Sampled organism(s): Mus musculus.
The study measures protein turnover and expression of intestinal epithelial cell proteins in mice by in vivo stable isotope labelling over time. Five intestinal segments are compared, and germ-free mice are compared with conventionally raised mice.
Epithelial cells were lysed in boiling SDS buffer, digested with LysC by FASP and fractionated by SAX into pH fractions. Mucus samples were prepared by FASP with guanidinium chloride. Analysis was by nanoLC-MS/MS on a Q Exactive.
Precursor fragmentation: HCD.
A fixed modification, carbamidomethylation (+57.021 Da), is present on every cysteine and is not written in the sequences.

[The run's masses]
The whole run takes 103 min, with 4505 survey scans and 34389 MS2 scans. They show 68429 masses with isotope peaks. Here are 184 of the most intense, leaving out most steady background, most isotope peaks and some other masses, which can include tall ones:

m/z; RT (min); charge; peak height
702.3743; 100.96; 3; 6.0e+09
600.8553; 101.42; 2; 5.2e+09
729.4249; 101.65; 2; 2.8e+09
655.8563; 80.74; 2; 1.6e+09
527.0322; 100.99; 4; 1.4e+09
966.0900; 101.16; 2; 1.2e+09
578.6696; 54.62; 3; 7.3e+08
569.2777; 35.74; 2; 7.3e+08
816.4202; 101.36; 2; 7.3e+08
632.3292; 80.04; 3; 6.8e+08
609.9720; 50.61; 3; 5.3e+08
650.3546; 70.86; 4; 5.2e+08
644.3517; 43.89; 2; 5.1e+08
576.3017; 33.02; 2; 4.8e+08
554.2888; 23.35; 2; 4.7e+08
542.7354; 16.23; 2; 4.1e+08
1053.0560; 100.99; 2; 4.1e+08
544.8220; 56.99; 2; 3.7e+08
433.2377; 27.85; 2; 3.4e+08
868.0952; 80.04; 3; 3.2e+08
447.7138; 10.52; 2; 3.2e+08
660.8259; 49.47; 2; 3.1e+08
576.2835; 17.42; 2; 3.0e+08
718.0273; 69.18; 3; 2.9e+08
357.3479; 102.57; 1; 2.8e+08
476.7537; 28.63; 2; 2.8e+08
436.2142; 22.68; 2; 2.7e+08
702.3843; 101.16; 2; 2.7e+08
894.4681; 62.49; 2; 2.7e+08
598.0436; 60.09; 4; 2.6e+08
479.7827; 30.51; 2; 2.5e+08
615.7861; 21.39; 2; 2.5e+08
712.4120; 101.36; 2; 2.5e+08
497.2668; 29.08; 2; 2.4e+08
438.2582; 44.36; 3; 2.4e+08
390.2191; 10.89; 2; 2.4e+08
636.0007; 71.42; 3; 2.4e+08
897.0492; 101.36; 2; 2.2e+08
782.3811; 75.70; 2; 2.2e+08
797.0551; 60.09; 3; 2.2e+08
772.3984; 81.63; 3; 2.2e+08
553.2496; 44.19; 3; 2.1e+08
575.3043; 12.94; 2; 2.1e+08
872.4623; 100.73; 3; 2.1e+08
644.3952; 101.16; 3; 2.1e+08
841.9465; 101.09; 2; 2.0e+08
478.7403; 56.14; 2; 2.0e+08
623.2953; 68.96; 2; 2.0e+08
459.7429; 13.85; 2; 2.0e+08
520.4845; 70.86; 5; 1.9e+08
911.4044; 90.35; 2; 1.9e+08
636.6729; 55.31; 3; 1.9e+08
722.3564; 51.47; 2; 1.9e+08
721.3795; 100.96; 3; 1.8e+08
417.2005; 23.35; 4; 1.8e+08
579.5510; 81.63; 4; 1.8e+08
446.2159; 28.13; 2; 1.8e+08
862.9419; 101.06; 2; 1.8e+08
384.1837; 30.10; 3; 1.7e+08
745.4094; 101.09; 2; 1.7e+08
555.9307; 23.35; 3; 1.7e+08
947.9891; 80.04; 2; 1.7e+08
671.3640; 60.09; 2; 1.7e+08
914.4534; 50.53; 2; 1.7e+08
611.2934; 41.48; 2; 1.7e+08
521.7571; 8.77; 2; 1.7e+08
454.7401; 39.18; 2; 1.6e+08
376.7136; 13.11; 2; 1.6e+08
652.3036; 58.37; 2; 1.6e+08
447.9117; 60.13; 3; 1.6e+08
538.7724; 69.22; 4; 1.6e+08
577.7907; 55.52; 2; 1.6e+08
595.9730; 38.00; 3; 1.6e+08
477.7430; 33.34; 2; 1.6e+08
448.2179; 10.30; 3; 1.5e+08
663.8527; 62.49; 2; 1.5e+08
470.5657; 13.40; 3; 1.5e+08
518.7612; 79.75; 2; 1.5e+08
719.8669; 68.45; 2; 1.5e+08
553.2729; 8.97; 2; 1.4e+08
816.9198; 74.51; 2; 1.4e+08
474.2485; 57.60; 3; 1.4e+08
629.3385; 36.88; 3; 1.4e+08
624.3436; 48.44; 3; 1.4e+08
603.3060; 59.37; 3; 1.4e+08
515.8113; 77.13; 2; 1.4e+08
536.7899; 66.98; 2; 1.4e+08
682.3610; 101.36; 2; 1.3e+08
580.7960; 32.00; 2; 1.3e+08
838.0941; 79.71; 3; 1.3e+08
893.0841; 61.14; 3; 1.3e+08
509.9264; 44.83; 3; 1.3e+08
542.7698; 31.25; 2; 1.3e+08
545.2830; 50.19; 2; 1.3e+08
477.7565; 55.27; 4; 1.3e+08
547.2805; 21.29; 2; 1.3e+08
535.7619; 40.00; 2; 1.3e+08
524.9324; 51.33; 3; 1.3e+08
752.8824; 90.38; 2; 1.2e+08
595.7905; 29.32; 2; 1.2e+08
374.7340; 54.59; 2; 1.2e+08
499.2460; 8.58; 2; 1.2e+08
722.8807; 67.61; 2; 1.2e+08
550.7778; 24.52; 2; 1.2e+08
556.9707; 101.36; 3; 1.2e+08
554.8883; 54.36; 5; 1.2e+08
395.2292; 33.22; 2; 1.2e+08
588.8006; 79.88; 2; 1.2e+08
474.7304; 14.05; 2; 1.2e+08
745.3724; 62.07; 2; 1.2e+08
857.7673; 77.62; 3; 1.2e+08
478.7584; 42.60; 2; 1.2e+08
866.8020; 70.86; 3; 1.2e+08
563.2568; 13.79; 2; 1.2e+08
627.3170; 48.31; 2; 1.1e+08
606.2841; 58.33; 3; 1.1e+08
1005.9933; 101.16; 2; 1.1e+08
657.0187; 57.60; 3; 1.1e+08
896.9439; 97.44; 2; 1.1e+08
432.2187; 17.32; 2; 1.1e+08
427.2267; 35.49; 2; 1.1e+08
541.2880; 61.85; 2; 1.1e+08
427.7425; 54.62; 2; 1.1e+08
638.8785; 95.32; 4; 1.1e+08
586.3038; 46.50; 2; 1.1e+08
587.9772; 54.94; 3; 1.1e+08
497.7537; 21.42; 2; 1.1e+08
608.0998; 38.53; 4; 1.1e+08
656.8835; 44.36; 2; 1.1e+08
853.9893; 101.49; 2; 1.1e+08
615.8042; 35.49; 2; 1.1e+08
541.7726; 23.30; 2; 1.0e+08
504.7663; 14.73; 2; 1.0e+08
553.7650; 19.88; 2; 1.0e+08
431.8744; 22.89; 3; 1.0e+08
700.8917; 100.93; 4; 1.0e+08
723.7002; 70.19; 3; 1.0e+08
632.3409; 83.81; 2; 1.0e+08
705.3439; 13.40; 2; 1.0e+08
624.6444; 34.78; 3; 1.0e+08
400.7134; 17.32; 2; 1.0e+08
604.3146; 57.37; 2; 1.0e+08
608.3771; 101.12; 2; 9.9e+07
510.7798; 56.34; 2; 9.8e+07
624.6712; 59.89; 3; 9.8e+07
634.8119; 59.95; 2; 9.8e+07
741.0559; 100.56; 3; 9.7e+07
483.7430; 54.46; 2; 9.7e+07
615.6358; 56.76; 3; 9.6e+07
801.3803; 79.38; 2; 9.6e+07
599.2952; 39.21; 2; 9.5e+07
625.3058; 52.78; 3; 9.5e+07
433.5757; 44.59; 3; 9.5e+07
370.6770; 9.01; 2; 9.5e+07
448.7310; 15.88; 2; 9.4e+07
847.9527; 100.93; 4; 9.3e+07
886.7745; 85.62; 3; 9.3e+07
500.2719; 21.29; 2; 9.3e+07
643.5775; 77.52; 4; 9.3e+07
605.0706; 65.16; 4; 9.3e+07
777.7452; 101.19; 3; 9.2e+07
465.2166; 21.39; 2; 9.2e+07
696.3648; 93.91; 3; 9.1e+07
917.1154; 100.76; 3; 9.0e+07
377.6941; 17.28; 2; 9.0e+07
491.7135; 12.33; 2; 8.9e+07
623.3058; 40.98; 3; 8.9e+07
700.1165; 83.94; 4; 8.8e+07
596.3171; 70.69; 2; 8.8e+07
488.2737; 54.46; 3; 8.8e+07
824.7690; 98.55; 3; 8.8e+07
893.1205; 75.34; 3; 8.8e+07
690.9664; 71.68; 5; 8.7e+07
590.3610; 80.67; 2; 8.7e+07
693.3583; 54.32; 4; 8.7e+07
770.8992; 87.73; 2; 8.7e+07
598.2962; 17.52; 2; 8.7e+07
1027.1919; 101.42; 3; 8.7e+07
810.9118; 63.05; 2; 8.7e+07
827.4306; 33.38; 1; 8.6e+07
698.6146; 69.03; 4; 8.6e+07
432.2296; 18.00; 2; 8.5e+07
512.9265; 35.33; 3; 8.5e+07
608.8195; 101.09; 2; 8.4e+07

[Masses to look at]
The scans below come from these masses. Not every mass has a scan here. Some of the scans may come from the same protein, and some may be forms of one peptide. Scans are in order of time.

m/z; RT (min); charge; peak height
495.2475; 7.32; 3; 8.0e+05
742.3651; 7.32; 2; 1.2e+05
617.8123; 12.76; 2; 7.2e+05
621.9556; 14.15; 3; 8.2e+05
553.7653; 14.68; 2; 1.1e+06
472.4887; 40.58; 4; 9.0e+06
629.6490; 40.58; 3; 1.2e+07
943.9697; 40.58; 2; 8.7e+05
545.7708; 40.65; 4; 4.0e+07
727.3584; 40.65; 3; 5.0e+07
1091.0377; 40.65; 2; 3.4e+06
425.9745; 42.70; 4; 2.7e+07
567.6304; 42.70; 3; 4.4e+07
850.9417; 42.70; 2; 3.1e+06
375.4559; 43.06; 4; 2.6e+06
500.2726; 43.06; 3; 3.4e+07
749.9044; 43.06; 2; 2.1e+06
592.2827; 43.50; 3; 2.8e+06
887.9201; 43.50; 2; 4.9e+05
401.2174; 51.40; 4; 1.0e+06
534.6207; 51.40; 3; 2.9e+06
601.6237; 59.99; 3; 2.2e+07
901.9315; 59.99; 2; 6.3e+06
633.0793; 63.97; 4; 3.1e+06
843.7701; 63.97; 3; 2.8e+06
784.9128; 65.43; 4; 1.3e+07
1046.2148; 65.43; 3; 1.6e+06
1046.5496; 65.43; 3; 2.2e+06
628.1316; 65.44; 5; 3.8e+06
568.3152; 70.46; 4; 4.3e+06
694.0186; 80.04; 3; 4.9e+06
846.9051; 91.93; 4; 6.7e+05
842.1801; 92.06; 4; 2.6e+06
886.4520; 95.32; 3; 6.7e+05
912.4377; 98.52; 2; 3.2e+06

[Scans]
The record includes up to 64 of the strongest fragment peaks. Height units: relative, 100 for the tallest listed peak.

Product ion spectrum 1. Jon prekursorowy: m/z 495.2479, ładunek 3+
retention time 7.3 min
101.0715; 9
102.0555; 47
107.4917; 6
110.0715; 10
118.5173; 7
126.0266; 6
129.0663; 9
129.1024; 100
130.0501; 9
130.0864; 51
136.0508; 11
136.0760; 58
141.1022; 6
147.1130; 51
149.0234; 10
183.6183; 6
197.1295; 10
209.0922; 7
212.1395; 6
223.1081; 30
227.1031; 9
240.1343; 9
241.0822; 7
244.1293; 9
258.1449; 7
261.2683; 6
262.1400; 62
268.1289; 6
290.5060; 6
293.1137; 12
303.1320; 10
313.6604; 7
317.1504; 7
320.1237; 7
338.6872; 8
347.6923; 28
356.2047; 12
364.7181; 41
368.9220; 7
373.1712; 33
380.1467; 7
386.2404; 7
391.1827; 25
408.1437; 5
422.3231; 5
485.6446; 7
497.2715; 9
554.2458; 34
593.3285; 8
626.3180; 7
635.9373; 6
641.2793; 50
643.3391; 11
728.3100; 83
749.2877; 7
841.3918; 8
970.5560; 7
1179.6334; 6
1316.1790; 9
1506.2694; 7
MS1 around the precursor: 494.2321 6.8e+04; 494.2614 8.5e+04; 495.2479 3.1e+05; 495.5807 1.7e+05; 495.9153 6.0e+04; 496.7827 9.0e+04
Identified fragments:
147.11 y1 +K
262.14 y2 +D
391.18 y3 +E
554.25 y4 +Y
641.28 y5 +S
728.31 y6 +S
841.39 y7 +L
129.10 b2(2+) +KK
386.24 b3 +E
258.14 b4(2+) +E
643.34 b5 +Q
130.09 y1-NH3
244.13 y2-H2O
373.17 y3-H2O
497.27 b4-H2O
626.32 b5-NH3
313.66 b5-NH3(2+)
293.11 int(YE)
380.15 int(SYE)
408.14 int(YED)
101.07 Imm-Q
102.06 Imm-E
136.08 Imm-Y
Putative peptide: KKEEQLSSYEDK
Confidence in the match: very strong
Source protein: DNA repair protein RAD50 (Rad50, P70388)

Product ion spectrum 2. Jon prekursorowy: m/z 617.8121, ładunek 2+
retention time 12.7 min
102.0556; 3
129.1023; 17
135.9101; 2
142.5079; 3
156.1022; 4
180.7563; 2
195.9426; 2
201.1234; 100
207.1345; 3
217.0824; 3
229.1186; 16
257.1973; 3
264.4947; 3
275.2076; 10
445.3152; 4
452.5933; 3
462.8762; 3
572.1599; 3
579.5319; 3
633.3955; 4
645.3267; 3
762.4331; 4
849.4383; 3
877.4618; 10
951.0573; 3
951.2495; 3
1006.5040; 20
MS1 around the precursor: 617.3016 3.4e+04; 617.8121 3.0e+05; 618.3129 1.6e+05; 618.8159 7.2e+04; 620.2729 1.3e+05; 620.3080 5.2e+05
Identified fragments:
275.21 y2 +KK
445.32 y4 +GL
633.40 y6 +ST
762.43 y7 +E
877.46 y8 +D
1006.50 y9 +E
229.12 b2 +DI
129.10 y1-H2O
257.20 y2-H2O
201.12 a2
217.08 int(ES)
102.06 Imm-E
Putative peptide: DIEDESTGLKK
Confidence in the match: very strong
Source protein: Leukocyte elastase inhibitor A (Serpinb1a, Q9D154) (or a close relative)

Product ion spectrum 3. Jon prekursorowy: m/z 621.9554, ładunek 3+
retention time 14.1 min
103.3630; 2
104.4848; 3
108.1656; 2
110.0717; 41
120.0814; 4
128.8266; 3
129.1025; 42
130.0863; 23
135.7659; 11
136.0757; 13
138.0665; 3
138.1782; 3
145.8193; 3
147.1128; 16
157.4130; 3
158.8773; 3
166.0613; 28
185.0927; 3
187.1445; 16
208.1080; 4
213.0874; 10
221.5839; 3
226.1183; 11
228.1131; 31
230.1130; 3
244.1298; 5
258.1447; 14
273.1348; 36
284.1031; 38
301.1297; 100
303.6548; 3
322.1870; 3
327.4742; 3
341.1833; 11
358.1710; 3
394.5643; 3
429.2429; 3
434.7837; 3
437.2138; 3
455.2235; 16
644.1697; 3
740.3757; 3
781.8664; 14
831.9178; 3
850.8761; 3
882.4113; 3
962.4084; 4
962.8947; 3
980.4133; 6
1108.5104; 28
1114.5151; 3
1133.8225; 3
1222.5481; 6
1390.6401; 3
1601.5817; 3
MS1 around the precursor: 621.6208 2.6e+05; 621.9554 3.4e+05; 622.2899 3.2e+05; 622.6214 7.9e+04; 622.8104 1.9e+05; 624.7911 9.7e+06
Identified fragments:
147.11 y1 +K
882.41 y7
1108.51 y9 +PE
1222.55 y10 +N
781.87 y13(2+) +PDK
301.13 b2 +YH
129.10 y1-H2O
130.09 y1-NH3
258.14 y2-H2O
273.13 a2
185.09 int(PD-CO)
213.09 int(PD)
244.13 int(DK)
341.18 int(PDK)
358.17 int(DKN)
455.22 int(PDKN)
110.07 Imm-H
120.08 Imm-F
136.08 Imm-Y
Putative peptide: YHPDKNPEGRDMFEK via the M+1 peak
Confidence in the match: strong
Source protein: DnaJ heat shock protein family (Hsp40) member C13 (Dnajc13, D4AFX7)

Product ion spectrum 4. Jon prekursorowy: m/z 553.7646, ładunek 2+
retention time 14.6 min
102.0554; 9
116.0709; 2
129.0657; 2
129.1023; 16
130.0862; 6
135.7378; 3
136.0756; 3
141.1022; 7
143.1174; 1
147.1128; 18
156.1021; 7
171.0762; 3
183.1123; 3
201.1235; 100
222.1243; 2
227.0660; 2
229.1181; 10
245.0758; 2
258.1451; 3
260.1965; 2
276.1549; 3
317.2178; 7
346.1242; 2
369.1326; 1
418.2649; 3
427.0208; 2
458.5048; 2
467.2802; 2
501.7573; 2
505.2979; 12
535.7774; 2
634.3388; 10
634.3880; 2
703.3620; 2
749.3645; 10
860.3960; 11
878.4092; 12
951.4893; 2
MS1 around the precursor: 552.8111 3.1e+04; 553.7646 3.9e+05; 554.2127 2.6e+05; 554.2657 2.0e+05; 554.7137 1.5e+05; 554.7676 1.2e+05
Against scan 2, this peptide measures about 128.10 Da lighter. Shared peaks include scan 2's b2. Shifted by that mass: that scan's y2 to 147.11 (y1 here), y4 to 317.22 (y3 here), y6 to 505.30 (y5 here), y7 to 634.34 (y6 here), y8 to 749.36 (y7 here).
Identified fragments:
147.11 y1 +K
260.20 y2 +L
317.22 y3 +G
418.26 y4 +T
505.30 y5 +S
634.34 y6 +E
749.36 y7 +D
878.41 y8 +E
229.12 b2 +DI
129.10 y1-H2O
130.09 y1-NH3
860.40 y8-H2O
201.12 a2
227.07 int(ED-H2O)
245.08 int(ED)
102.06 Imm-E
Putative peptide: DIEDESTGLK
Confidence in the match: very strong
Source protein: Leukocyte elastase inhibitor A (Serpinb1a, Q9D154) (or a close relative)

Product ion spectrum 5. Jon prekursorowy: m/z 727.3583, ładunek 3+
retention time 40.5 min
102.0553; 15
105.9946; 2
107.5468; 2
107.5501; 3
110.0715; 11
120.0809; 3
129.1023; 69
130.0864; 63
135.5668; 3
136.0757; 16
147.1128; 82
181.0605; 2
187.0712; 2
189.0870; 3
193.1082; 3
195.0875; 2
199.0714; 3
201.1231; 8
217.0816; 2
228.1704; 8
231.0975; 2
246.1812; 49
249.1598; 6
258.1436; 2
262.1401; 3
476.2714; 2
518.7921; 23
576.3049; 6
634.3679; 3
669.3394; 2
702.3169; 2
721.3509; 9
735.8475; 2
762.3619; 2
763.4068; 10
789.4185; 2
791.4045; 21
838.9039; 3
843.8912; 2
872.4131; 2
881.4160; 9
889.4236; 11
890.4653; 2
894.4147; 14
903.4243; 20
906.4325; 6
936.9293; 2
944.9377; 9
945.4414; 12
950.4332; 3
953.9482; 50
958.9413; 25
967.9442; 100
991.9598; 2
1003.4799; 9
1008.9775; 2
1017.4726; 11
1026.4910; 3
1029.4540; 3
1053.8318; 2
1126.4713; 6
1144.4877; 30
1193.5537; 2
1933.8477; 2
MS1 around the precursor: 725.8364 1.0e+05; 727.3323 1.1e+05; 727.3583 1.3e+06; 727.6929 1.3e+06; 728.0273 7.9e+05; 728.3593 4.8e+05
Identified fragments:
147.11 y1 +K
246.18 y2 +V
476.27 y4 +TE
518.79 y9(2+)
576.30 y10(2+) +D
669.34 y12(2+) +GE
217.08 b2 +ES
1029.45 b10
1144.49 b11 +D
735.85 b14(2+) +GLR
903.42 b17(2+) +AYT
967.94 b18(2+) +E
1017.47 b19(2+) +V
129.10 y1-H2O
130.09 y1-NH3
228.17 y2-H2O
199.07 b2-H2O
1126.47 b11-H2O
762.36 b15-H2O(2+)
843.89 b16-H2O(2+)
894.41 b17-H2O(2+)
958.94 b18-H2O(2+)
102.06 a1
189.09 a2
721.35 precursor-H2O(3+)
187.07 int(GE)
231.10 int(TE)
136.08 Imm-Y
Putative peptide: ESGNGRELGEDGLRAYTEVK
Confidence in the match: strong
Source protein: Aldehyde dehydrogenase X, mitochondrial (Aldh1b1, Q9CZS1)

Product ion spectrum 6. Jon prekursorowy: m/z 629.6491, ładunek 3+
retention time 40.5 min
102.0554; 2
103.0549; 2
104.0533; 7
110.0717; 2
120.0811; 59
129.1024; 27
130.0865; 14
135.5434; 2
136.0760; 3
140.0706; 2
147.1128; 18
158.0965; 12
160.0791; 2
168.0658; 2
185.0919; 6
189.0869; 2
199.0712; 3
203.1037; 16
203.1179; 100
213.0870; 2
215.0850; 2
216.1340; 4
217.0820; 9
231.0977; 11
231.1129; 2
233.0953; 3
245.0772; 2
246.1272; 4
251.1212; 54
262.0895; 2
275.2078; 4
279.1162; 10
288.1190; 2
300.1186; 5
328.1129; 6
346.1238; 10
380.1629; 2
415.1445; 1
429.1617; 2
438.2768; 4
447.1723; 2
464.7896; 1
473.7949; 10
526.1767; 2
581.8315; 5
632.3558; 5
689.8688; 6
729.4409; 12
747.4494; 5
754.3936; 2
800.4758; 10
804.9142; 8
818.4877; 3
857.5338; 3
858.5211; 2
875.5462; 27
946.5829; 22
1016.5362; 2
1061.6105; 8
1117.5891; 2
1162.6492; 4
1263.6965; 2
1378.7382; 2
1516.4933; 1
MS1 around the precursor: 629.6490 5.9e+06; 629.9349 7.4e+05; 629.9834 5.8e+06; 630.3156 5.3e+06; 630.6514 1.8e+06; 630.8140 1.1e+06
Identified fragments:
147.11 y1 +K
275.21 y2 +K
875.55 y7
438.28 y7(2+)
946.58 y8 +A
473.79 y8(2+)
1061.61 y9 +D
1162.65 y10 +T
581.83 y10(2+)
1263.70 y11 +T
632.36 y11(2+)
1378.74 y12 +D
689.87 y12(2+)
754.39 y13(2+) +E
804.91 y14(2+) +T
279.12 b2 +FM
380.16 b3 +T
129.10 y1-H2O
130.09 y1-NH3
857.53 y7-H2O
858.52 y7-NH3
464.79 y8-H2O(2+)
251.12 a2
185.09 int(TT-H2O)
189.09 int(DT-CO)
199.07 int(DT-H2O)
203.10 int(TT)
213.09 int(TE-H2O)
215.09 int(MT-H2O)
216.13 int(SK)
217.08 int(DT)
231.10 int(TE)
233.10 int(MT)
245.08 int(ED)
288.12 int(TDA)
328.11 int(TED-H2O)
346.12 int(TED)
447.17 int(TEDT)
729.44 int(PFRLSK)
102.06 Imm-E
104.05 Imm-M
120.08 Imm-F
Putative peptide: FMTEDTTDAPFRLSKK
Confidence in the match: very strong
Source protein: Leukocyte elastase inhibitor A (Serpinb1a, Q9D154)

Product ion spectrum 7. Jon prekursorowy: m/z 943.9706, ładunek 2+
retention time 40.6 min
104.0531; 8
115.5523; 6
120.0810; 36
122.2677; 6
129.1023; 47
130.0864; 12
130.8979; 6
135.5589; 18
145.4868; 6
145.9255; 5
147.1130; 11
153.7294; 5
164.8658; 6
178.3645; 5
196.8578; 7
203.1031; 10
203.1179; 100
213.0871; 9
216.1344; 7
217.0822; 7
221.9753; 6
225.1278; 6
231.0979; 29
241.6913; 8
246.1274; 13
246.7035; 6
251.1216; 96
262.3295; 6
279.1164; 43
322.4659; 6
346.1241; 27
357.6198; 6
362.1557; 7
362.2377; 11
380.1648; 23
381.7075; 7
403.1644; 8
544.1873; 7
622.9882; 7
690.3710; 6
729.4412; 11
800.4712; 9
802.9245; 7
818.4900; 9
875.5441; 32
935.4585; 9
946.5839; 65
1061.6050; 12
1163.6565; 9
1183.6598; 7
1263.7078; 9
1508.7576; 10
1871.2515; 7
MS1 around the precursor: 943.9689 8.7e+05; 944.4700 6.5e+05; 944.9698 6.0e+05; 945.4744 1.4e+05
Same neutral mass as scan 6, at another charge and at about the same time. Recurring here: that scan's b2, b3, y1, y7, y8, y9 and y11.
Identified fragments:
147.11 y1 +K
362.24 y3 +SK
875.54 y7
946.58 y8 +A
1061.61 y9 +D
1263.71 y11 +TT
279.12 b2 +FM
380.16 b3 +T
129.10 y1-H2O
130.09 y1-NH3
362.16 b3-H2O
251.12 a2
935.46 precursor-NH3(2+)
203.10 int(TT)
213.09 int(TE-H2O)
216.13 int(SK)
217.08 int(DT)
231.10 int(TE)
346.12 int(TED)
729.44 int(PFRLSK)
104.05 Imm-M
120.08 Imm-F
Putative peptide: FMTEDTTDAPFRLSKK
Confidence in the match: very strong
Source protein: Leukocyte elastase inhibitor A (Serpinb1a, Q9D154)

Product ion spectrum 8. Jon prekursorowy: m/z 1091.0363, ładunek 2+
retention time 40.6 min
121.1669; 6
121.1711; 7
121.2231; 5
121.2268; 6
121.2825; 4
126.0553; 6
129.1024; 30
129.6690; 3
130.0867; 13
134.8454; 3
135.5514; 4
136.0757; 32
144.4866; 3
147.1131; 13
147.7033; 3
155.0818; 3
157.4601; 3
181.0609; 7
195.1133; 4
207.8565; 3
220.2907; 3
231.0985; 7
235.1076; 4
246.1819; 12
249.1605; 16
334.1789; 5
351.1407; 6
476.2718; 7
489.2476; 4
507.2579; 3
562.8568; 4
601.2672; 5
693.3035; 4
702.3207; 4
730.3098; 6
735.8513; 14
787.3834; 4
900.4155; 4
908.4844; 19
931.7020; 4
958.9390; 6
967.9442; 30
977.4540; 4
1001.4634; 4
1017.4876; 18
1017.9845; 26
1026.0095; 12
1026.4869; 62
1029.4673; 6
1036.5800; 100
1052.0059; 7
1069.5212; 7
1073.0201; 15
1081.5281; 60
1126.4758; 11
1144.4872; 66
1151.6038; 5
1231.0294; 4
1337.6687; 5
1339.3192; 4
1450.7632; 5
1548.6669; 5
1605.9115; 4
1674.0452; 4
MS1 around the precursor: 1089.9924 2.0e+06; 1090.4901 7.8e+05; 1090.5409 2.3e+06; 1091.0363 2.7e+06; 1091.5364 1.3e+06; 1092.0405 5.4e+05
Identified fragments:
147.11 y1 +K
246.18 y2 +V
476.27 y4 +TE
1036.58 y9
1151.60 y10 +D
1337.67 y12 +GE
1450.76 y13 +L
1026.01 y19(2+)
601.27 b6
730.31 b7 +E
900.42 b9 +LG
1029.47 b10 +E
1144.49 b11 +D
735.85 b14(2+) +GLR
967.94 b18(2+)
1017.49 b19(2+) +V
129.10 y1-H2O
130.09 y1-NH3
1126.48 b11-H2O
958.94 b18-H2O(2+)
702.32 a7
1001.46 a10
1081.53 precursor-H2O(2+)
231.10 int(TE)
235.11 int(AY)
136.08 Imm-Y
1017.98 b19(2+)+i
Putative peptide: ESGNGRELGEDGLRAYTEVK via the M+1 peak
Confidence in the match: very strong
Source protein: Aldehyde dehydrogenase X, mitochondrial (Aldh1b1, Q9CZS1)

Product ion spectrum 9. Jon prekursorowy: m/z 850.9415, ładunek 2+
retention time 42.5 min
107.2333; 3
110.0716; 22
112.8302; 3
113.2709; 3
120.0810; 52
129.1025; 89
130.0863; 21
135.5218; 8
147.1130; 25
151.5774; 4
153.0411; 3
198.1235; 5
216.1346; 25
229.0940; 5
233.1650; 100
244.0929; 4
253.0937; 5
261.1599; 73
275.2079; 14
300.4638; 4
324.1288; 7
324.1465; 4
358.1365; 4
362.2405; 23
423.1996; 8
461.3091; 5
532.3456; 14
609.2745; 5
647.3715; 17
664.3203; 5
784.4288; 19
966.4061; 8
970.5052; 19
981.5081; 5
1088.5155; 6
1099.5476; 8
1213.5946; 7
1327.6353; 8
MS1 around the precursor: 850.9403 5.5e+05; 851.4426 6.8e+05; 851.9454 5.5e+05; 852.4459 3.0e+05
Identified fragments:
147.11 y1 +K
275.21 y2 +K
362.24 y3 +S
461.31 y4 +V
532.35 y5 +A
647.37 y6 +D
784.43 y7 +H
970.51 y8 +W
1099.55 y9 +E
1213.59 y10 +N
1327.64 y11 +N
664.32 y11(2+)
261.16 b2 +LF
129.10 y1-H2O
130.09 y1-NH3
233.17 a2
198.12 int(SK-H2O)
216.13 int(SK)
229.09 int(NN)
244.09 int(NE)
253.09 int(HD)
324.13 int(HDA)
324.15 int(WH)
358.14 int(NNE)
423.20 int(HDAV)
110.07 Imm-H
120.08 Imm-F
Putative peptide: LFINNEWHDAVSKK
Confidence in the match: very strong
Source protein: Aldehyde dehydrogenase X, mitochondrial (Aldh1b1, Q9CZS1)

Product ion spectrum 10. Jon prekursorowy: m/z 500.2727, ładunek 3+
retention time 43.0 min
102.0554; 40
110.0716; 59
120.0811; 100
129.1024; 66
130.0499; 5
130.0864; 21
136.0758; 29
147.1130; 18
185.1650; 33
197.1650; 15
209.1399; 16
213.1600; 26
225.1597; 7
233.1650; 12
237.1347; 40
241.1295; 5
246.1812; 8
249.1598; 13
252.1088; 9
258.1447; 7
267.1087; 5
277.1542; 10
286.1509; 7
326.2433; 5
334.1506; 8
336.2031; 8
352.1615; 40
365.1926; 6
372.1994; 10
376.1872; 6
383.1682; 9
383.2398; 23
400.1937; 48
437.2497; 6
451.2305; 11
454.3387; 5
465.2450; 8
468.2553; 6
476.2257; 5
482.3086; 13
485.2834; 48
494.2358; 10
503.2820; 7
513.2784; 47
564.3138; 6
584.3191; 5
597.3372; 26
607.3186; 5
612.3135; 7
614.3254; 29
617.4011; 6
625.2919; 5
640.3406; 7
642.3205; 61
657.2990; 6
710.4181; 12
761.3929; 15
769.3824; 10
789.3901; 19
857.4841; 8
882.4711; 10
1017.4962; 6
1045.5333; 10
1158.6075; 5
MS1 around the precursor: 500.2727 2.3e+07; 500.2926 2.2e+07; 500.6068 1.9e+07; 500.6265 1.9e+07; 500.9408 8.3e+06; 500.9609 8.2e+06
Identified fragments:
147.11 y1 +K
246.18 y2 +V
383.24 y3 +H
482.31 y4 +V
597.34 y5 +D
710.42 y6 +I
857.48 y7 +F
286.15 b2 +RE
400.19 b3 +N
513.28 b4 +L
642.32 b5 +E
789.39 b6 +F
1017.50 b8 +ID
129.10 y1-H2O
130.09 y1-NH3
383.17 b3-NH3
625.29 b5-NH3
372.20 a3
485.28 a4
614.33 a5
761.39 a6
209.14 int(VH-CO)
237.13 int(VH)
336.20 int(VHV)
352.16 int(DVH)
376.19 int(FID)
451.23 int(DVHV)
465.25 int(IDVH)
102.06 Imm-E
110.07 Imm-H
120.08 Imm-F
Putative peptide: RENLEFIDVHVK
Confidence in the match: very strong
Source protein: Leukocyte elastase inhibitor A (Serpinb1a, Q9D154)

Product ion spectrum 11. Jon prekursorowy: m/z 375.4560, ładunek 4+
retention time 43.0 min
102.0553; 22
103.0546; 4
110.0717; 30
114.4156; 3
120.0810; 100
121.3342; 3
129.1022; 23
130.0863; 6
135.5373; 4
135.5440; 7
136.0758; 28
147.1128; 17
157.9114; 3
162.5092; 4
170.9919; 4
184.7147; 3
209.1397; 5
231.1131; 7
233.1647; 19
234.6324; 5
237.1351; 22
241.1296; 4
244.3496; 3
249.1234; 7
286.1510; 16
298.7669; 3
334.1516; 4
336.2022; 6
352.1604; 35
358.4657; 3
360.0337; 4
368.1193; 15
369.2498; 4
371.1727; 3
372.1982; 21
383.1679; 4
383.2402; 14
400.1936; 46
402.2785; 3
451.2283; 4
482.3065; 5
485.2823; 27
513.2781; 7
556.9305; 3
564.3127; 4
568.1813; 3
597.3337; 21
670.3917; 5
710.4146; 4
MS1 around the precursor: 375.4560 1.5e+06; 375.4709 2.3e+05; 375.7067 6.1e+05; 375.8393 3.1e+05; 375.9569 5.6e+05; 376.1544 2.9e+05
The same neutral mass as scan 10, at another charge and at about the same time. Shared peaks include that scan's b2, b3, b4, y1, y3, y4, y5 and y6.
Identified fragments:
147.11 y1 +K
383.24 y3 +HV
482.31 y4 +V
597.33 y5 +D
710.41 y6 +I
286.15 b2 +RE
400.19 b3 +N
513.28 b4 +L
129.10 y1-H2O
130.09 y1-NH3
383.17 b3-NH3
372.20 a3
485.28 a4
209.14 int(VH-CO)
237.14 int(VH)
336.20 int(VHV)
352.16 int(DVH)
451.23 int(DVHV)
102.06 Imm-E
110.07 Imm-H
120.08 Imm-F
Putative peptide: RENLEFIDVHVK
Confidence in the match: very strong
Source protein: Leukocyte elastase inhibitor A (Serpinb1a, Q9D154)

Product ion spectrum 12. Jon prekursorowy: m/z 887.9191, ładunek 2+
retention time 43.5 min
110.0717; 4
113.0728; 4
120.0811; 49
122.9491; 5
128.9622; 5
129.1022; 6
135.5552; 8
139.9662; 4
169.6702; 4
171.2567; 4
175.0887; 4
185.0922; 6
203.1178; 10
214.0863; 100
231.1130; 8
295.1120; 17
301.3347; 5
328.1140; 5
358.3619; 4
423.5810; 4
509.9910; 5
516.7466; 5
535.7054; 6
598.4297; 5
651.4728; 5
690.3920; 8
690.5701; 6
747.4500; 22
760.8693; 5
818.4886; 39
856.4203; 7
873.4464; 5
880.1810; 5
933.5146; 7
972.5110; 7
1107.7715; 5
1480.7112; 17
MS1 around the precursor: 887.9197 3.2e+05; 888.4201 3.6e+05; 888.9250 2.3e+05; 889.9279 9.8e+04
Identified fragments:
747.45 y6
818.49 y7 +A
933.51 y8 +D
295.11 b2 +FM(ox)
129.10 y1-H2O
231.11 b2-CH4SO
120.08 Imm-F
Putative peptide: FM(ox)TEDTTDAPFRLSK
Confidence in the match: strong
Source protein: Leukocyte elastase inhibitor A (Serpinb1a, Q9D154)

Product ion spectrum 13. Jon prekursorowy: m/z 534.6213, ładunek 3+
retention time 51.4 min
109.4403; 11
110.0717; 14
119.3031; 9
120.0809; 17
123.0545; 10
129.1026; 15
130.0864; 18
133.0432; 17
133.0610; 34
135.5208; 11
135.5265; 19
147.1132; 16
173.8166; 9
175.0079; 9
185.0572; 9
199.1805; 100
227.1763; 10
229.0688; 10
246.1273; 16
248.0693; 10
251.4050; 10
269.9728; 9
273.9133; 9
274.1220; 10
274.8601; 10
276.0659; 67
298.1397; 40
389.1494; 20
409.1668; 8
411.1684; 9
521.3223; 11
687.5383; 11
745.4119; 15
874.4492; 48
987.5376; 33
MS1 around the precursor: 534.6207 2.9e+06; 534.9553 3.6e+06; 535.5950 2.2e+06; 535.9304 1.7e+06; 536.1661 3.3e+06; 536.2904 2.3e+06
Identified fragments:
147.11 y1 +K
521.32 y4 +RFA
745.41 y6 +SH
874.45 y7 +E
987.54 y8 +L
227.18 b2 +LL
129.10 y1-H2O
130.09 y1-NH3
199.18 a2
246.13 int(CL-CO)
248.07 int(DC-CO)
274.12 int(CL)
276.07 int(DC)
389.15 int(LDC)
110.07 Imm-H
120.08 Imm-F
133.04 Imm-C(cam)
Putative peptide: LLDCLLESHRFAK
Confidence in the match: very strong
Source protein: Brefeldin A-inhibited guanine nucleotide-exchange protein 1 (Arfgef1, G3X9K3)

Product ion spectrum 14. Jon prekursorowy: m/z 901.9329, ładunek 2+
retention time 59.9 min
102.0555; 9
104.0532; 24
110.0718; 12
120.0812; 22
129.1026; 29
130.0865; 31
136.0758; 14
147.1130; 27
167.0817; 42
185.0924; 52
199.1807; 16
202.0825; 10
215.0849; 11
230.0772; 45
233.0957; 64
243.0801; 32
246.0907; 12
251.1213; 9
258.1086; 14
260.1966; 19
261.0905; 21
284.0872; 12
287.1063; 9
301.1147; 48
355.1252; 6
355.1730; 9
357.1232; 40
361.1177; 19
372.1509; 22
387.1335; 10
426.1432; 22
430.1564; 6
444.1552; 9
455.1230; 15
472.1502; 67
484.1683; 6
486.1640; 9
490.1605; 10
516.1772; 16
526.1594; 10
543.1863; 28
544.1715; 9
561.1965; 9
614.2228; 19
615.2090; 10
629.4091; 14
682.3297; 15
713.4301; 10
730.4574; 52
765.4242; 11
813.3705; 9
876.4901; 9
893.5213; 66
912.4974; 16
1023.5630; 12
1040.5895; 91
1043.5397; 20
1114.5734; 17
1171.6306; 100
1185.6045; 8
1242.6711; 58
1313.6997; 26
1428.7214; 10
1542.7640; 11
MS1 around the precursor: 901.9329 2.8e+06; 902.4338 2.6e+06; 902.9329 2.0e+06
Identified fragments:
147.11 y1 +K
260.20 y2 +L
629.41 y5 +NRV
730.46 y6 +T
893.52 y7 +Y
1040.59 y8 +F
1171.63 y9 +M
1242.67 y10 +A
1313.70 y11 +A
1428.72 y12 +D
1542.76 y13 +N
261.09 b2 +EM
490.16 b4 +ND
561.20 b5 +A
129.10 y1-H2O
130.09 y1-NH3
713.43 y6-NH3
876.49 y7-NH3
1023.56 y8-NH3
243.08 b2-H2O
357.12 b3-H2O
472.15 b4-H2O
543.19 b5-H2O
544.17 b5-NH3
614.22 b6-H2O
615.21 b6-NH3
102.06 a1
233.10 a2
202.08 int(ND-CO)
230.08 int(ND)
246.09 int(MN)
258.11 int(DAA)
301.11 int(NDA)
361.12 int(MND)
372.15 int(NDAA)
104.05 Imm-M
120.08 Imm-F
136.08 Imm-Y
Putative peptide: EMNDAAMFYTNRVLK
Confidence in the match: very strong
Source protein: Adenylyl cyclase-associated protein 1 (Cap1, P40124)

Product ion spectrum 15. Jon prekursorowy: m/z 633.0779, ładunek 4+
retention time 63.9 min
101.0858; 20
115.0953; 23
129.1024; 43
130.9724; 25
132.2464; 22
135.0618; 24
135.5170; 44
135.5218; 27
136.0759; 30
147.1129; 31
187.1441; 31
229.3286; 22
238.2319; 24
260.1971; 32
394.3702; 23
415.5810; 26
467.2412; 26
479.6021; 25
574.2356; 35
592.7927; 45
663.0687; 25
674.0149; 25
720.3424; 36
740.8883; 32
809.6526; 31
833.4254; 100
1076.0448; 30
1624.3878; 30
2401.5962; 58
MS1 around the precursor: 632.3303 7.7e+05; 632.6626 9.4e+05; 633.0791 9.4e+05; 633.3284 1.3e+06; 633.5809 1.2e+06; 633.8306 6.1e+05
Identified fragments:
147.11 y1 +K
260.20 y2 +L
720.34 y6
833.43 y7 +I
592.79 b9(2+)
129.10 y1-H2O
Putative peptide: KWRVENQENVSNLVIDDTELK
Confidence in the match: strong
Source protein: Adenylyl cyclase-associated protein 1 (Cap1, P40124)

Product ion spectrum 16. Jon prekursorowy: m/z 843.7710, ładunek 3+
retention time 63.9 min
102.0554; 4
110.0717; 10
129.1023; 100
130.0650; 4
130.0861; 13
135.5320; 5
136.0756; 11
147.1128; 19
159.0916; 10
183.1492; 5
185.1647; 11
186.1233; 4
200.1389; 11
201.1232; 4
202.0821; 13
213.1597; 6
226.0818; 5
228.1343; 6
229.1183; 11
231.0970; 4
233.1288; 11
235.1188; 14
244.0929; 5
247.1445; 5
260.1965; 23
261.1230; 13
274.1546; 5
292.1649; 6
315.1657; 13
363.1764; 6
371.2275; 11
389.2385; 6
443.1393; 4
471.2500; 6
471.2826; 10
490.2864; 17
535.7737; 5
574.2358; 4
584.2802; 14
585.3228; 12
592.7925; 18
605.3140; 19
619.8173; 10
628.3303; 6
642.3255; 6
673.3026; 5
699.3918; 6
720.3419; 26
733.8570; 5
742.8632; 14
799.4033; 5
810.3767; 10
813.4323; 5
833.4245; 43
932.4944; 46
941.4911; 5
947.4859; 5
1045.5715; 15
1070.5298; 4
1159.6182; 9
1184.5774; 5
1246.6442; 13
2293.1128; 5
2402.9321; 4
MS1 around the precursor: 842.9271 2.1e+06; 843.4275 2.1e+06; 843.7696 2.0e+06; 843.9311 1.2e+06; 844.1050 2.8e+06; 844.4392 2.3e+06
The same neutral mass as scan 15, in a different charge state and at about the same time. Shared peaks include that scan's b9(2+), y1, y2, y6 and y7.
Identified fragments:
147.11 y1 +K
260.20 y2 +L
389.24 y3 +E
490.29 y4 +T
605.31 y5 +D
720.34 y6 +D
833.42 y7 +I
932.49 y8 +V
1045.57 y9 +L
1159.62 y10 +N
1246.64 y11 +S
471.28 b3 +KWR
699.39 b5 +VE
813.43 b6 +N
941.49 b7 +Q
471.25 b7(2+)
1070.53 b8 +E
535.77 b8(2+)
1184.58 b9 +N
592.79 b9(2+)
642.33 b10(2+) +V
742.86 b12(2+) +SN
799.40 b13(2+) +L
129.10 y1-H2O
130.09 y1-NH3
371.23 y3-H2O
584.28 b9-NH3(2+)
733.86 b12-H2O(2+)
185.16 int(LV-CO)
200.14 int(NL-CO)
201.12 int(VE-CO)
202.08 int(SN)
213.16 int(LV)
226.08 int(EN-H2O)
228.13 int(NL)
229.12 int(VE)
231.10 int(TE)
244.09 int(EN)
315.17 int(SNL)
102.06 Imm-E
159.09 Imm-W
Putative peptide: KWRVENQENVSNLVIDDTELK
Confidence in the match: very strong
Source protein: Adenylyl cyclase-associated protein 1 (Cap1, P40124)

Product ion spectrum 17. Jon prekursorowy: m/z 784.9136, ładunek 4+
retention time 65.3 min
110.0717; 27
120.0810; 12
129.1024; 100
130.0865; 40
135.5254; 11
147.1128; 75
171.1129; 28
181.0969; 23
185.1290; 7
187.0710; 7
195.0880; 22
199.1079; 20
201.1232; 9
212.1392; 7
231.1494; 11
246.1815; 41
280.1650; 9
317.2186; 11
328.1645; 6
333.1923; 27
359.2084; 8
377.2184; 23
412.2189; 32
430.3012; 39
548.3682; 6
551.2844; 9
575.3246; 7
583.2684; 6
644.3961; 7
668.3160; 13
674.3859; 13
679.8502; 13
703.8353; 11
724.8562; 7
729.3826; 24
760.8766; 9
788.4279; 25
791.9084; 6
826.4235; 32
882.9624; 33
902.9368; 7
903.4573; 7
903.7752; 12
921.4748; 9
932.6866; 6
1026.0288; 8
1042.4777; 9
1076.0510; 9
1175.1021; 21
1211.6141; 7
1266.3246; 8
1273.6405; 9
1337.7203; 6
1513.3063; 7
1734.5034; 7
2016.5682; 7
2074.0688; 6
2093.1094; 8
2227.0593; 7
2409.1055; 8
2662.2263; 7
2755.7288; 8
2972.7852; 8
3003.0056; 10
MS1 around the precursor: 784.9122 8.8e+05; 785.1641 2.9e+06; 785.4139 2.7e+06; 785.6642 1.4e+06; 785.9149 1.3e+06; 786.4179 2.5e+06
Identified fragments:
147.11 y1 +K
246.18 y2 +V
317.22 y3 +A
430.30 y4 +L
644.40 y6 +VD
679.85 y13(2+)
729.38 y14(2+) +V
826.42 y16(2+) +GH
551.28 y16(3+)
882.96 y17(2+) +I
1175.10 y23(2+)
377.22 b3 +KTF
575.32 b5 +PT
674.39 b6 +V
788.43 b7 +N
1273.64 b12
1076.05 b21(2+)
129.10 y1-H2O
130.09 y1-NH3
212.14 b2-H2O
359.21 b3-H2O
171.11 int(IG)
181.10 int(PT-H2O)
185.13 int(LA)
187.07 int(GE)
195.09 int(GH)
199.11 int(PT)
201.12 int(TV)
412.22 int(PTVN)
110.07 Imm-H
120.08 Imm-F
Putative peptide: KTFPTVNPTTGEVIGHVAEGDRADVDLAVK
Confidence in the match: very strong
Source protein: Aldehyde dehydrogenase X, mitochondrial (Aldh1b1, Q9CZS1)

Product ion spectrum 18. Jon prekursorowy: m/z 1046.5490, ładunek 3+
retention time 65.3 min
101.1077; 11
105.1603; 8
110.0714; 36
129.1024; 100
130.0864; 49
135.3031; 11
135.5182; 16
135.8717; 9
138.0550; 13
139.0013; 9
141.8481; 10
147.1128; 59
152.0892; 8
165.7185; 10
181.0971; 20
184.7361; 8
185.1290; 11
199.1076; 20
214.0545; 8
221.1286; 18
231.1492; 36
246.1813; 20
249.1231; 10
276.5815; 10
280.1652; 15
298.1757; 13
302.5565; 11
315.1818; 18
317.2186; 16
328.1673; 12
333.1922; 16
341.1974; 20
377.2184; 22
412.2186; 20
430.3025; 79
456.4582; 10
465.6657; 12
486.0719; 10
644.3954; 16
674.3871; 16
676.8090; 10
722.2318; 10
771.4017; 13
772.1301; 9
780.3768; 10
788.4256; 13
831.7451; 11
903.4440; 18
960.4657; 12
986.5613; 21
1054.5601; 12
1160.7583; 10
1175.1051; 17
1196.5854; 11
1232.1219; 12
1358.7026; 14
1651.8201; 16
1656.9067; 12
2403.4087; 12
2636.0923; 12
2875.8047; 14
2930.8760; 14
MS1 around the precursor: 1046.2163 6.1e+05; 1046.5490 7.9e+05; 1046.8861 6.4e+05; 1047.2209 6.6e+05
Identified fragments:
147.11 y1 +K
246.18 y2 +V
317.22 y3 +A
430.30 y4 +L
644.40 y6 +VD
986.56 y9 +RAD
1358.70 y13
1175.11 y23(2+)
1232.12 y24(2+) +N
377.22 b3 +KTF
674.39 b6 +PTV
788.43 b7 +N
129.10 y1-H2O
130.09 y1-NH3
771.40 b7-NH3
101.11 a1
280.17 int(PTV-H2O)
298.18 int(PTV)
412.22 int(PTVN)
110.07 Imm-H
Putative peptide: KTFPTVNPTTGEVIGHVAEGDRADVDLAVK via the M+1 peak
Confidence in the match: strong
Source protein: Aldehyde dehydrogenase X, mitochondrial (Aldh1b1, Q9CZS1)

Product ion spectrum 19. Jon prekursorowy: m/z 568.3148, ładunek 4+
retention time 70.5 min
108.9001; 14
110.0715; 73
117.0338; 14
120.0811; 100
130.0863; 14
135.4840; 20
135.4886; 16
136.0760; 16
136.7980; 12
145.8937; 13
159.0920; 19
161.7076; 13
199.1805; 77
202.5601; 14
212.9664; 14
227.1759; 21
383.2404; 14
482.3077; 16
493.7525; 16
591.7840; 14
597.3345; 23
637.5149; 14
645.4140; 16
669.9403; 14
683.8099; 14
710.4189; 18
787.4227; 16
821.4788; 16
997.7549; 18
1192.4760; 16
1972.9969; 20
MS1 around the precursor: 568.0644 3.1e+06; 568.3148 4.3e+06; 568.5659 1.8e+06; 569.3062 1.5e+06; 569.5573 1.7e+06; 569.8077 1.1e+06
Identified fragments:
383.24 y3 +HVK
482.31 y4 +V
597.33 y5 +D
710.42 y6 +I
227.18 b2 +LL
130.09 y1-NH3
199.18 a2
110.07 Imm-H
120.08 Imm-F
159.09 Imm-W
Putative peptide: LLEWTKRENLEFIDVHVK via the M+1 peak
Confidence in the match: strong
Source protein: Leukocyte elastase inhibitor A (Serpinb1a, Q9D154)

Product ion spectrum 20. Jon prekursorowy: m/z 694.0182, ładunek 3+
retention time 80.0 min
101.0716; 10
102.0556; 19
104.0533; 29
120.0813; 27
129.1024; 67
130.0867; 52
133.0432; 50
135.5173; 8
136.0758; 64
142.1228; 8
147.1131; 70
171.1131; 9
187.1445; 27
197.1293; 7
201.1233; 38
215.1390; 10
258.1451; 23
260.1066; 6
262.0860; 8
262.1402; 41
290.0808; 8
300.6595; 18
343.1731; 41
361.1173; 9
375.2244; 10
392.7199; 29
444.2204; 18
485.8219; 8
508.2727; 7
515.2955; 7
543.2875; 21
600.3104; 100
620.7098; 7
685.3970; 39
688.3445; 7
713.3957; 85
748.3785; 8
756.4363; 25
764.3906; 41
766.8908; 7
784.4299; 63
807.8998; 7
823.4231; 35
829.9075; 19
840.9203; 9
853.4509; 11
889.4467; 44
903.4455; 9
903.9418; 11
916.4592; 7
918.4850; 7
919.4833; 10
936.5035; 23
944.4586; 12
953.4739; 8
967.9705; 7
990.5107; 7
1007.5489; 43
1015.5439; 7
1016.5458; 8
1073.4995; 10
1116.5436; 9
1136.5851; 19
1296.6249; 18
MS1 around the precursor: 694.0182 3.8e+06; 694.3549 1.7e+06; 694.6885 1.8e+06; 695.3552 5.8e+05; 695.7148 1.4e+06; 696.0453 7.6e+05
Identified fragments:
147.11 y1 +K
823.42 y6
936.50 y7 +I
1007.55 y8 +A
1136.59 y9 +E
1296.62 y10 +C
343.17 b3 +RAD
444.22 b4 +T
543.29 b5 +V
600.31 b6 +G
300.66 b6(2+)
713.40 b7 +L
784.43 b8 +A
392.72 b8(2+)
944.46 b9 +C
1073.50 b10 +E
764.39 b14(2+)
829.91 b15(2+) +M
903.45 b16(2+) +F
129.10 y1-H2O
130.09 y1-NH3
258.15 y2-NH3
919.48 y7-NH3
990.51 y8-NH3
953.47 y17-H2O(2+)
515.30 a5
685.40 a7
756.44 a8
688.34 precursor-NH3(3+)
171.11 int(GL)
201.12 int(TV)
262.09 int(CE-CO)
290.08 int(CE)
361.12 int(ACE)
101.07 Imm-Q
102.06 Imm-E
104.05 Imm-M
120.08 Imm-F
133.04 Imm-C(cam)
903.94 b16(2+)+i
Putative peptide: RADTVGLACEAINRMFQK
Confidence in the match: very strong
Source protein: DnaJ heat shock protein family (Hsp40) member C13 (Dnajc13, D4AFX7)

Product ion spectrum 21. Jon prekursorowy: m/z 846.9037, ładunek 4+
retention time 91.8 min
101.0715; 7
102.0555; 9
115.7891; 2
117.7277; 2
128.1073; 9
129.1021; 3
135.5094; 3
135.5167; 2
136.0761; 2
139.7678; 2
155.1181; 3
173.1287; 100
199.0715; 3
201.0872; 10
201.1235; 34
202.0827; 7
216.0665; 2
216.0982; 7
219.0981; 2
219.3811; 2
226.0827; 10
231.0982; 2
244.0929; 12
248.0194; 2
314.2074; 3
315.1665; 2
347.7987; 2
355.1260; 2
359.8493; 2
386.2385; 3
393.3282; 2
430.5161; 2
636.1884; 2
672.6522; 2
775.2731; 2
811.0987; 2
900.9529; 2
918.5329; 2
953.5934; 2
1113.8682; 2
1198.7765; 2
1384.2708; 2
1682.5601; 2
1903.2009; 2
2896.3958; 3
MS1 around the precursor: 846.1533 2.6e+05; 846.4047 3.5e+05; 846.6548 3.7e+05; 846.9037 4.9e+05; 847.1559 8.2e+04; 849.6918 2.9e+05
Identified fragments:
219.10 y2 +EA
201.12 b2 +TV
314.21 b3 +L
201.09 y2-H2O
173.13 a2
202.08 int(SN)
216.10 int(TN)
226.08 int(EN-H2O)
231.10 int(TE)
244.09 int(EN)
315.17 int(LSN)
101.07 Imm-Q
102.06 Imm-E
Putative peptide: TVLSNVQEELDRMTRKPDSMVTNSSTENEA via the M+3 peak
Confidence in the match: very weak
Alternatives: TVLSNVQEELDRMTRKPDSMVTNSSTEN(deam)EA via the M+2 peak (very weak); TVLSN(deam)VQEELDRMTRKPDSMVTNSSTENEA via the M+2 peak (very weak); TVLSNVQEELDRMTRKPDSMVTN(deam)SSTENEA via the M+2 peak (very weak)
The extra dalton could be deamidation or an isotope peak.
Source protein: Cytoplasmic dynein 1 light intermediate chain 2 (Dync1li2, Q6PDL0), if the peptide is right

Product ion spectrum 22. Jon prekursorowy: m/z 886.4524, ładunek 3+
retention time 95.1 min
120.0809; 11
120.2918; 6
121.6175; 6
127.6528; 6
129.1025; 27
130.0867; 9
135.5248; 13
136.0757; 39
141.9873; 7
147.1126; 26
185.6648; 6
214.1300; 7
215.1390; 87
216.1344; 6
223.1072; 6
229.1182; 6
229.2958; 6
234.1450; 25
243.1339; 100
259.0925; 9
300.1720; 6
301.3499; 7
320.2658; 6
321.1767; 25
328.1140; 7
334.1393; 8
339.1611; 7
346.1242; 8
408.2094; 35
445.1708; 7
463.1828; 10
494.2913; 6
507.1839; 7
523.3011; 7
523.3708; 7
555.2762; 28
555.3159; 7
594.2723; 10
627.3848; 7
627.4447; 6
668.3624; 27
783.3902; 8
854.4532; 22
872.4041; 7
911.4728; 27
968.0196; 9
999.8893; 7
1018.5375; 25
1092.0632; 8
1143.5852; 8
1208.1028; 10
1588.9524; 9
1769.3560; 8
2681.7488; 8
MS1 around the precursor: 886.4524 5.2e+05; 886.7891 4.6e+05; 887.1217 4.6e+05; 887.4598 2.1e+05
Identified fragments:
147.11 y1 +K
234.15 y2 +S
321.18 y3 +S
408.21 y4 +S
555.28 y5 +F
668.36 y6 +L
783.39 y7 +D
854.45 y16(2+)
911.47 y17(2+) +N
968.02 y18(2+) +L
1018.54 y19(2+) +T
1143.59 y21(2+) +SY
1208.10 y22(2+) +E
243.13 b2 +IE
129.10 y1-H2O
130.09 y1-NH3
216.13 y2-H2O
215.14 a2
214.13 int(GR)
229.12 int(DL)
259.09 int(EE)
328.11 int(EES-H2O)
346.12 int(EES)
120.08 Imm-F
136.08 Imm-Y
Putative peptide: IEESYTLNSNLGRLGVQDLFSSSK
Confidence in the match: very strong
Source protein: Leukocyte elastase inhibitor A (Serpinb1a, Q9D154)

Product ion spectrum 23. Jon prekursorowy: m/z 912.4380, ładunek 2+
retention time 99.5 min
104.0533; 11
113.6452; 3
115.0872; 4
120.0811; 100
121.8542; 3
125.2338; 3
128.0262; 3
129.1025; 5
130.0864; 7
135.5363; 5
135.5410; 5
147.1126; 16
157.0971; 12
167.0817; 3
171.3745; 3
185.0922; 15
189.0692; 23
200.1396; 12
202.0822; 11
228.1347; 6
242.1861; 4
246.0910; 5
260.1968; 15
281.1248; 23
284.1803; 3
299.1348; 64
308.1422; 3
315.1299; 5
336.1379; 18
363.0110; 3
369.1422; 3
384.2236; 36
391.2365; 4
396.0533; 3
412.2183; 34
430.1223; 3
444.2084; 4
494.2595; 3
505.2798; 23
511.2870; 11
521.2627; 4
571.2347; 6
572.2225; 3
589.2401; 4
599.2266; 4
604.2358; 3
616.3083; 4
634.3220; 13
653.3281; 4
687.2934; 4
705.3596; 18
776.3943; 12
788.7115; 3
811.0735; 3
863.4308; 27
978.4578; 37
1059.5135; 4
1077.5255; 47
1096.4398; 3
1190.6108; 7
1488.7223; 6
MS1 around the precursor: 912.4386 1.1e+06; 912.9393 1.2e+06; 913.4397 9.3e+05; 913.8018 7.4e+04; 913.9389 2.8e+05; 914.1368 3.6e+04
Identified fragments:
147.11 y1 +K
260.20 y2 +I
391.24 y3 +M
505.28 y4 +N
634.32 y5 +E
705.36 y6 +A
776.39 y7 +A
863.43 y8 +S
978.46 y9 +D
1077.53 y10 +V
1190.61 y11 +I
1488.72 y14 +PSN
189.07 b2 +MG
336.14 b3 +F
129.10 y1-H2O
130.09 y1-NH3
242.19 y2-H2O
616.31 y5-H2O
1059.51 y10-H2O
308.14 a3
157.10 int(PS-CO)
167.08 int(PS-H2O)
185.09 int(PS)
200.14 int(NI-CO)
202.08 int(SN)
228.13 int(NI)
246.09 int(NM)
281.12 int(PSN-H2O)
299.13 int(PSN)
315.13 int(AEN)
412.22 int(PSNI)
511.29 int(PSNIV)
104.05 Imm-M
120.08 Imm-F
Putative peptide: MGFPSNIVDSAAENMIK
Confidence in the match: very strong
Source protein: Succinate--CoA ligase [ADP-forming] subunit beta, mitochondrial (Sucla2, Q9Z2I9)

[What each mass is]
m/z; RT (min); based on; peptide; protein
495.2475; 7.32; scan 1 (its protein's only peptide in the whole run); KKEEQLSSYEDK; Rad50 (rests on one peptide)
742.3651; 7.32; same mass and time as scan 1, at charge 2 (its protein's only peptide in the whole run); KKEEQLSSYEDK; Rad50 (rests on one peptide)
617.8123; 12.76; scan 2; DIEDESTGLKK; Serpinb1a (or a close relative)
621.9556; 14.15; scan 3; YHPDKNPEGRDMFEK via the M+1 peak; Dnajc13
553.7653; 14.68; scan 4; DIEDESTGLK; Serpinb1a (or a close relative)
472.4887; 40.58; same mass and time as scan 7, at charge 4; FMTEDTTDAPFRLSKK; Serpinb1a
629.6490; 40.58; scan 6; FMTEDTTDAPFRLSKK; Serpinb1a
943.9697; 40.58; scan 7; FMTEDTTDAPFRLSKK; Serpinb1a
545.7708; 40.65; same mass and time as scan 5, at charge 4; ESGNGRELGEDGLRAYTEVK; Aldh1b1
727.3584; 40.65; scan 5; ESGNGRELGEDGLRAYTEVK; Aldh1b1
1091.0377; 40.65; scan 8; ESGNGRELGEDGLRAYTEVK via the M+1 peak; Aldh1b1
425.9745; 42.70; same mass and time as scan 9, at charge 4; LFINNEWHDAVSKK; Aldh1b1
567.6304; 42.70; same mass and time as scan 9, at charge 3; LFINNEWHDAVSKK; Aldh1b1
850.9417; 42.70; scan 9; LFINNEWHDAVSKK; Aldh1b1
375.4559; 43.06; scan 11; RENLEFIDVHVK; Serpinb1a
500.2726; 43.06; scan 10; RENLEFIDVHVK; Serpinb1a
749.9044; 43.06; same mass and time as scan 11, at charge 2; RENLEFIDVHVK; Serpinb1a
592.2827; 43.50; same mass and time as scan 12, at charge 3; FM(ox)TEDTTDAPFRLSK; Serpinb1a
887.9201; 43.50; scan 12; FM(ox)TEDTTDAPFRLSK; Serpinb1a
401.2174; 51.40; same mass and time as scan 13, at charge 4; LLDCLLESHRFAK; Arfgef1
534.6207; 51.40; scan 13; LLDCLLESHRFAK; Arfgef1
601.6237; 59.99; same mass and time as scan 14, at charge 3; EMNDAAMFYTNRVLK; Cap1
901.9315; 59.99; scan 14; EMNDAAMFYTNRVLK; Cap1
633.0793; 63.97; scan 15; KWRVENQENVSNLVIDDTELK; Cap1
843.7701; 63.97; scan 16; KWRVENQENVSNLVIDDTELK; Cap1
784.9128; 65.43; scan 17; KTFPTVNPTTGEVIGHVAEGDRADVDLAVK; Aldh1b1
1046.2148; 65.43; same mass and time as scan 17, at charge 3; KTFPTVNPTTGEVIGHVAEGDRADVDLAVK; Aldh1b1
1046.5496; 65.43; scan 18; KTFPTVNPTTGEVIGHVAEGDRADVDLAVK via the M+1 peak; Aldh1b1
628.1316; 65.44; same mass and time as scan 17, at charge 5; KTFPTVNPTTGEVIGHVAEGDRADVDLAVK; Aldh1b1
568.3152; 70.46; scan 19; LLEWTKRENLEFIDVHVK via the M+1 peak; Serpinb1a
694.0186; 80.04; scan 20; RADTVGLACEAINRMFQK; Dnajc13
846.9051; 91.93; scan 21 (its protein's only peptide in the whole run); TVLSNVQEELDRMTRKPDSMVTNSSTENEA via the M+3 peak (only a guess); Dync1li2, if the peptide is right (rests on one peptide)
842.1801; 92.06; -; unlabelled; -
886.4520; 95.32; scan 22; IEESYTLNSNLGRLGVQDLFSSSK; Serpinb1a
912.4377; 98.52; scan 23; MGFPSNIVDSAAENMIK; Sucla2

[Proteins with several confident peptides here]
- Scans 2, 4, 6, 7, 10, 11, 12, 19 and 22: 7 peptides of Leukocyte elastase inhibitor A (Serpinb1a, Q9D154). These scans cover residues 175-190, 235-245, 255-272 and 278-301 of its 379 residues. 2 of the peptides could also come from a close relative.
- Scans 3 and 20: 2 peptides of DnaJ heat shock protein family (Hsp40) member C13 (Dnajc13, D4AFX7). These scans cover residues 1336-1350 and 2107-2124 of its 2248 residues.
- Scans 5, 8, 9, 17 and 18: 3 peptides of Aldehyde dehydrogenase X, mitochondrial (Aldh1b1, Q9CZS1). These scans cover residues 41-83 and 489-508 of its 519 residues.
- Scans 14, 15 and 16: 2 peptides of Adenylyl cyclase-associated protein 1 (Cap1, P40124). These scans cover residues 155-169 and 327-347 of its 474 residues.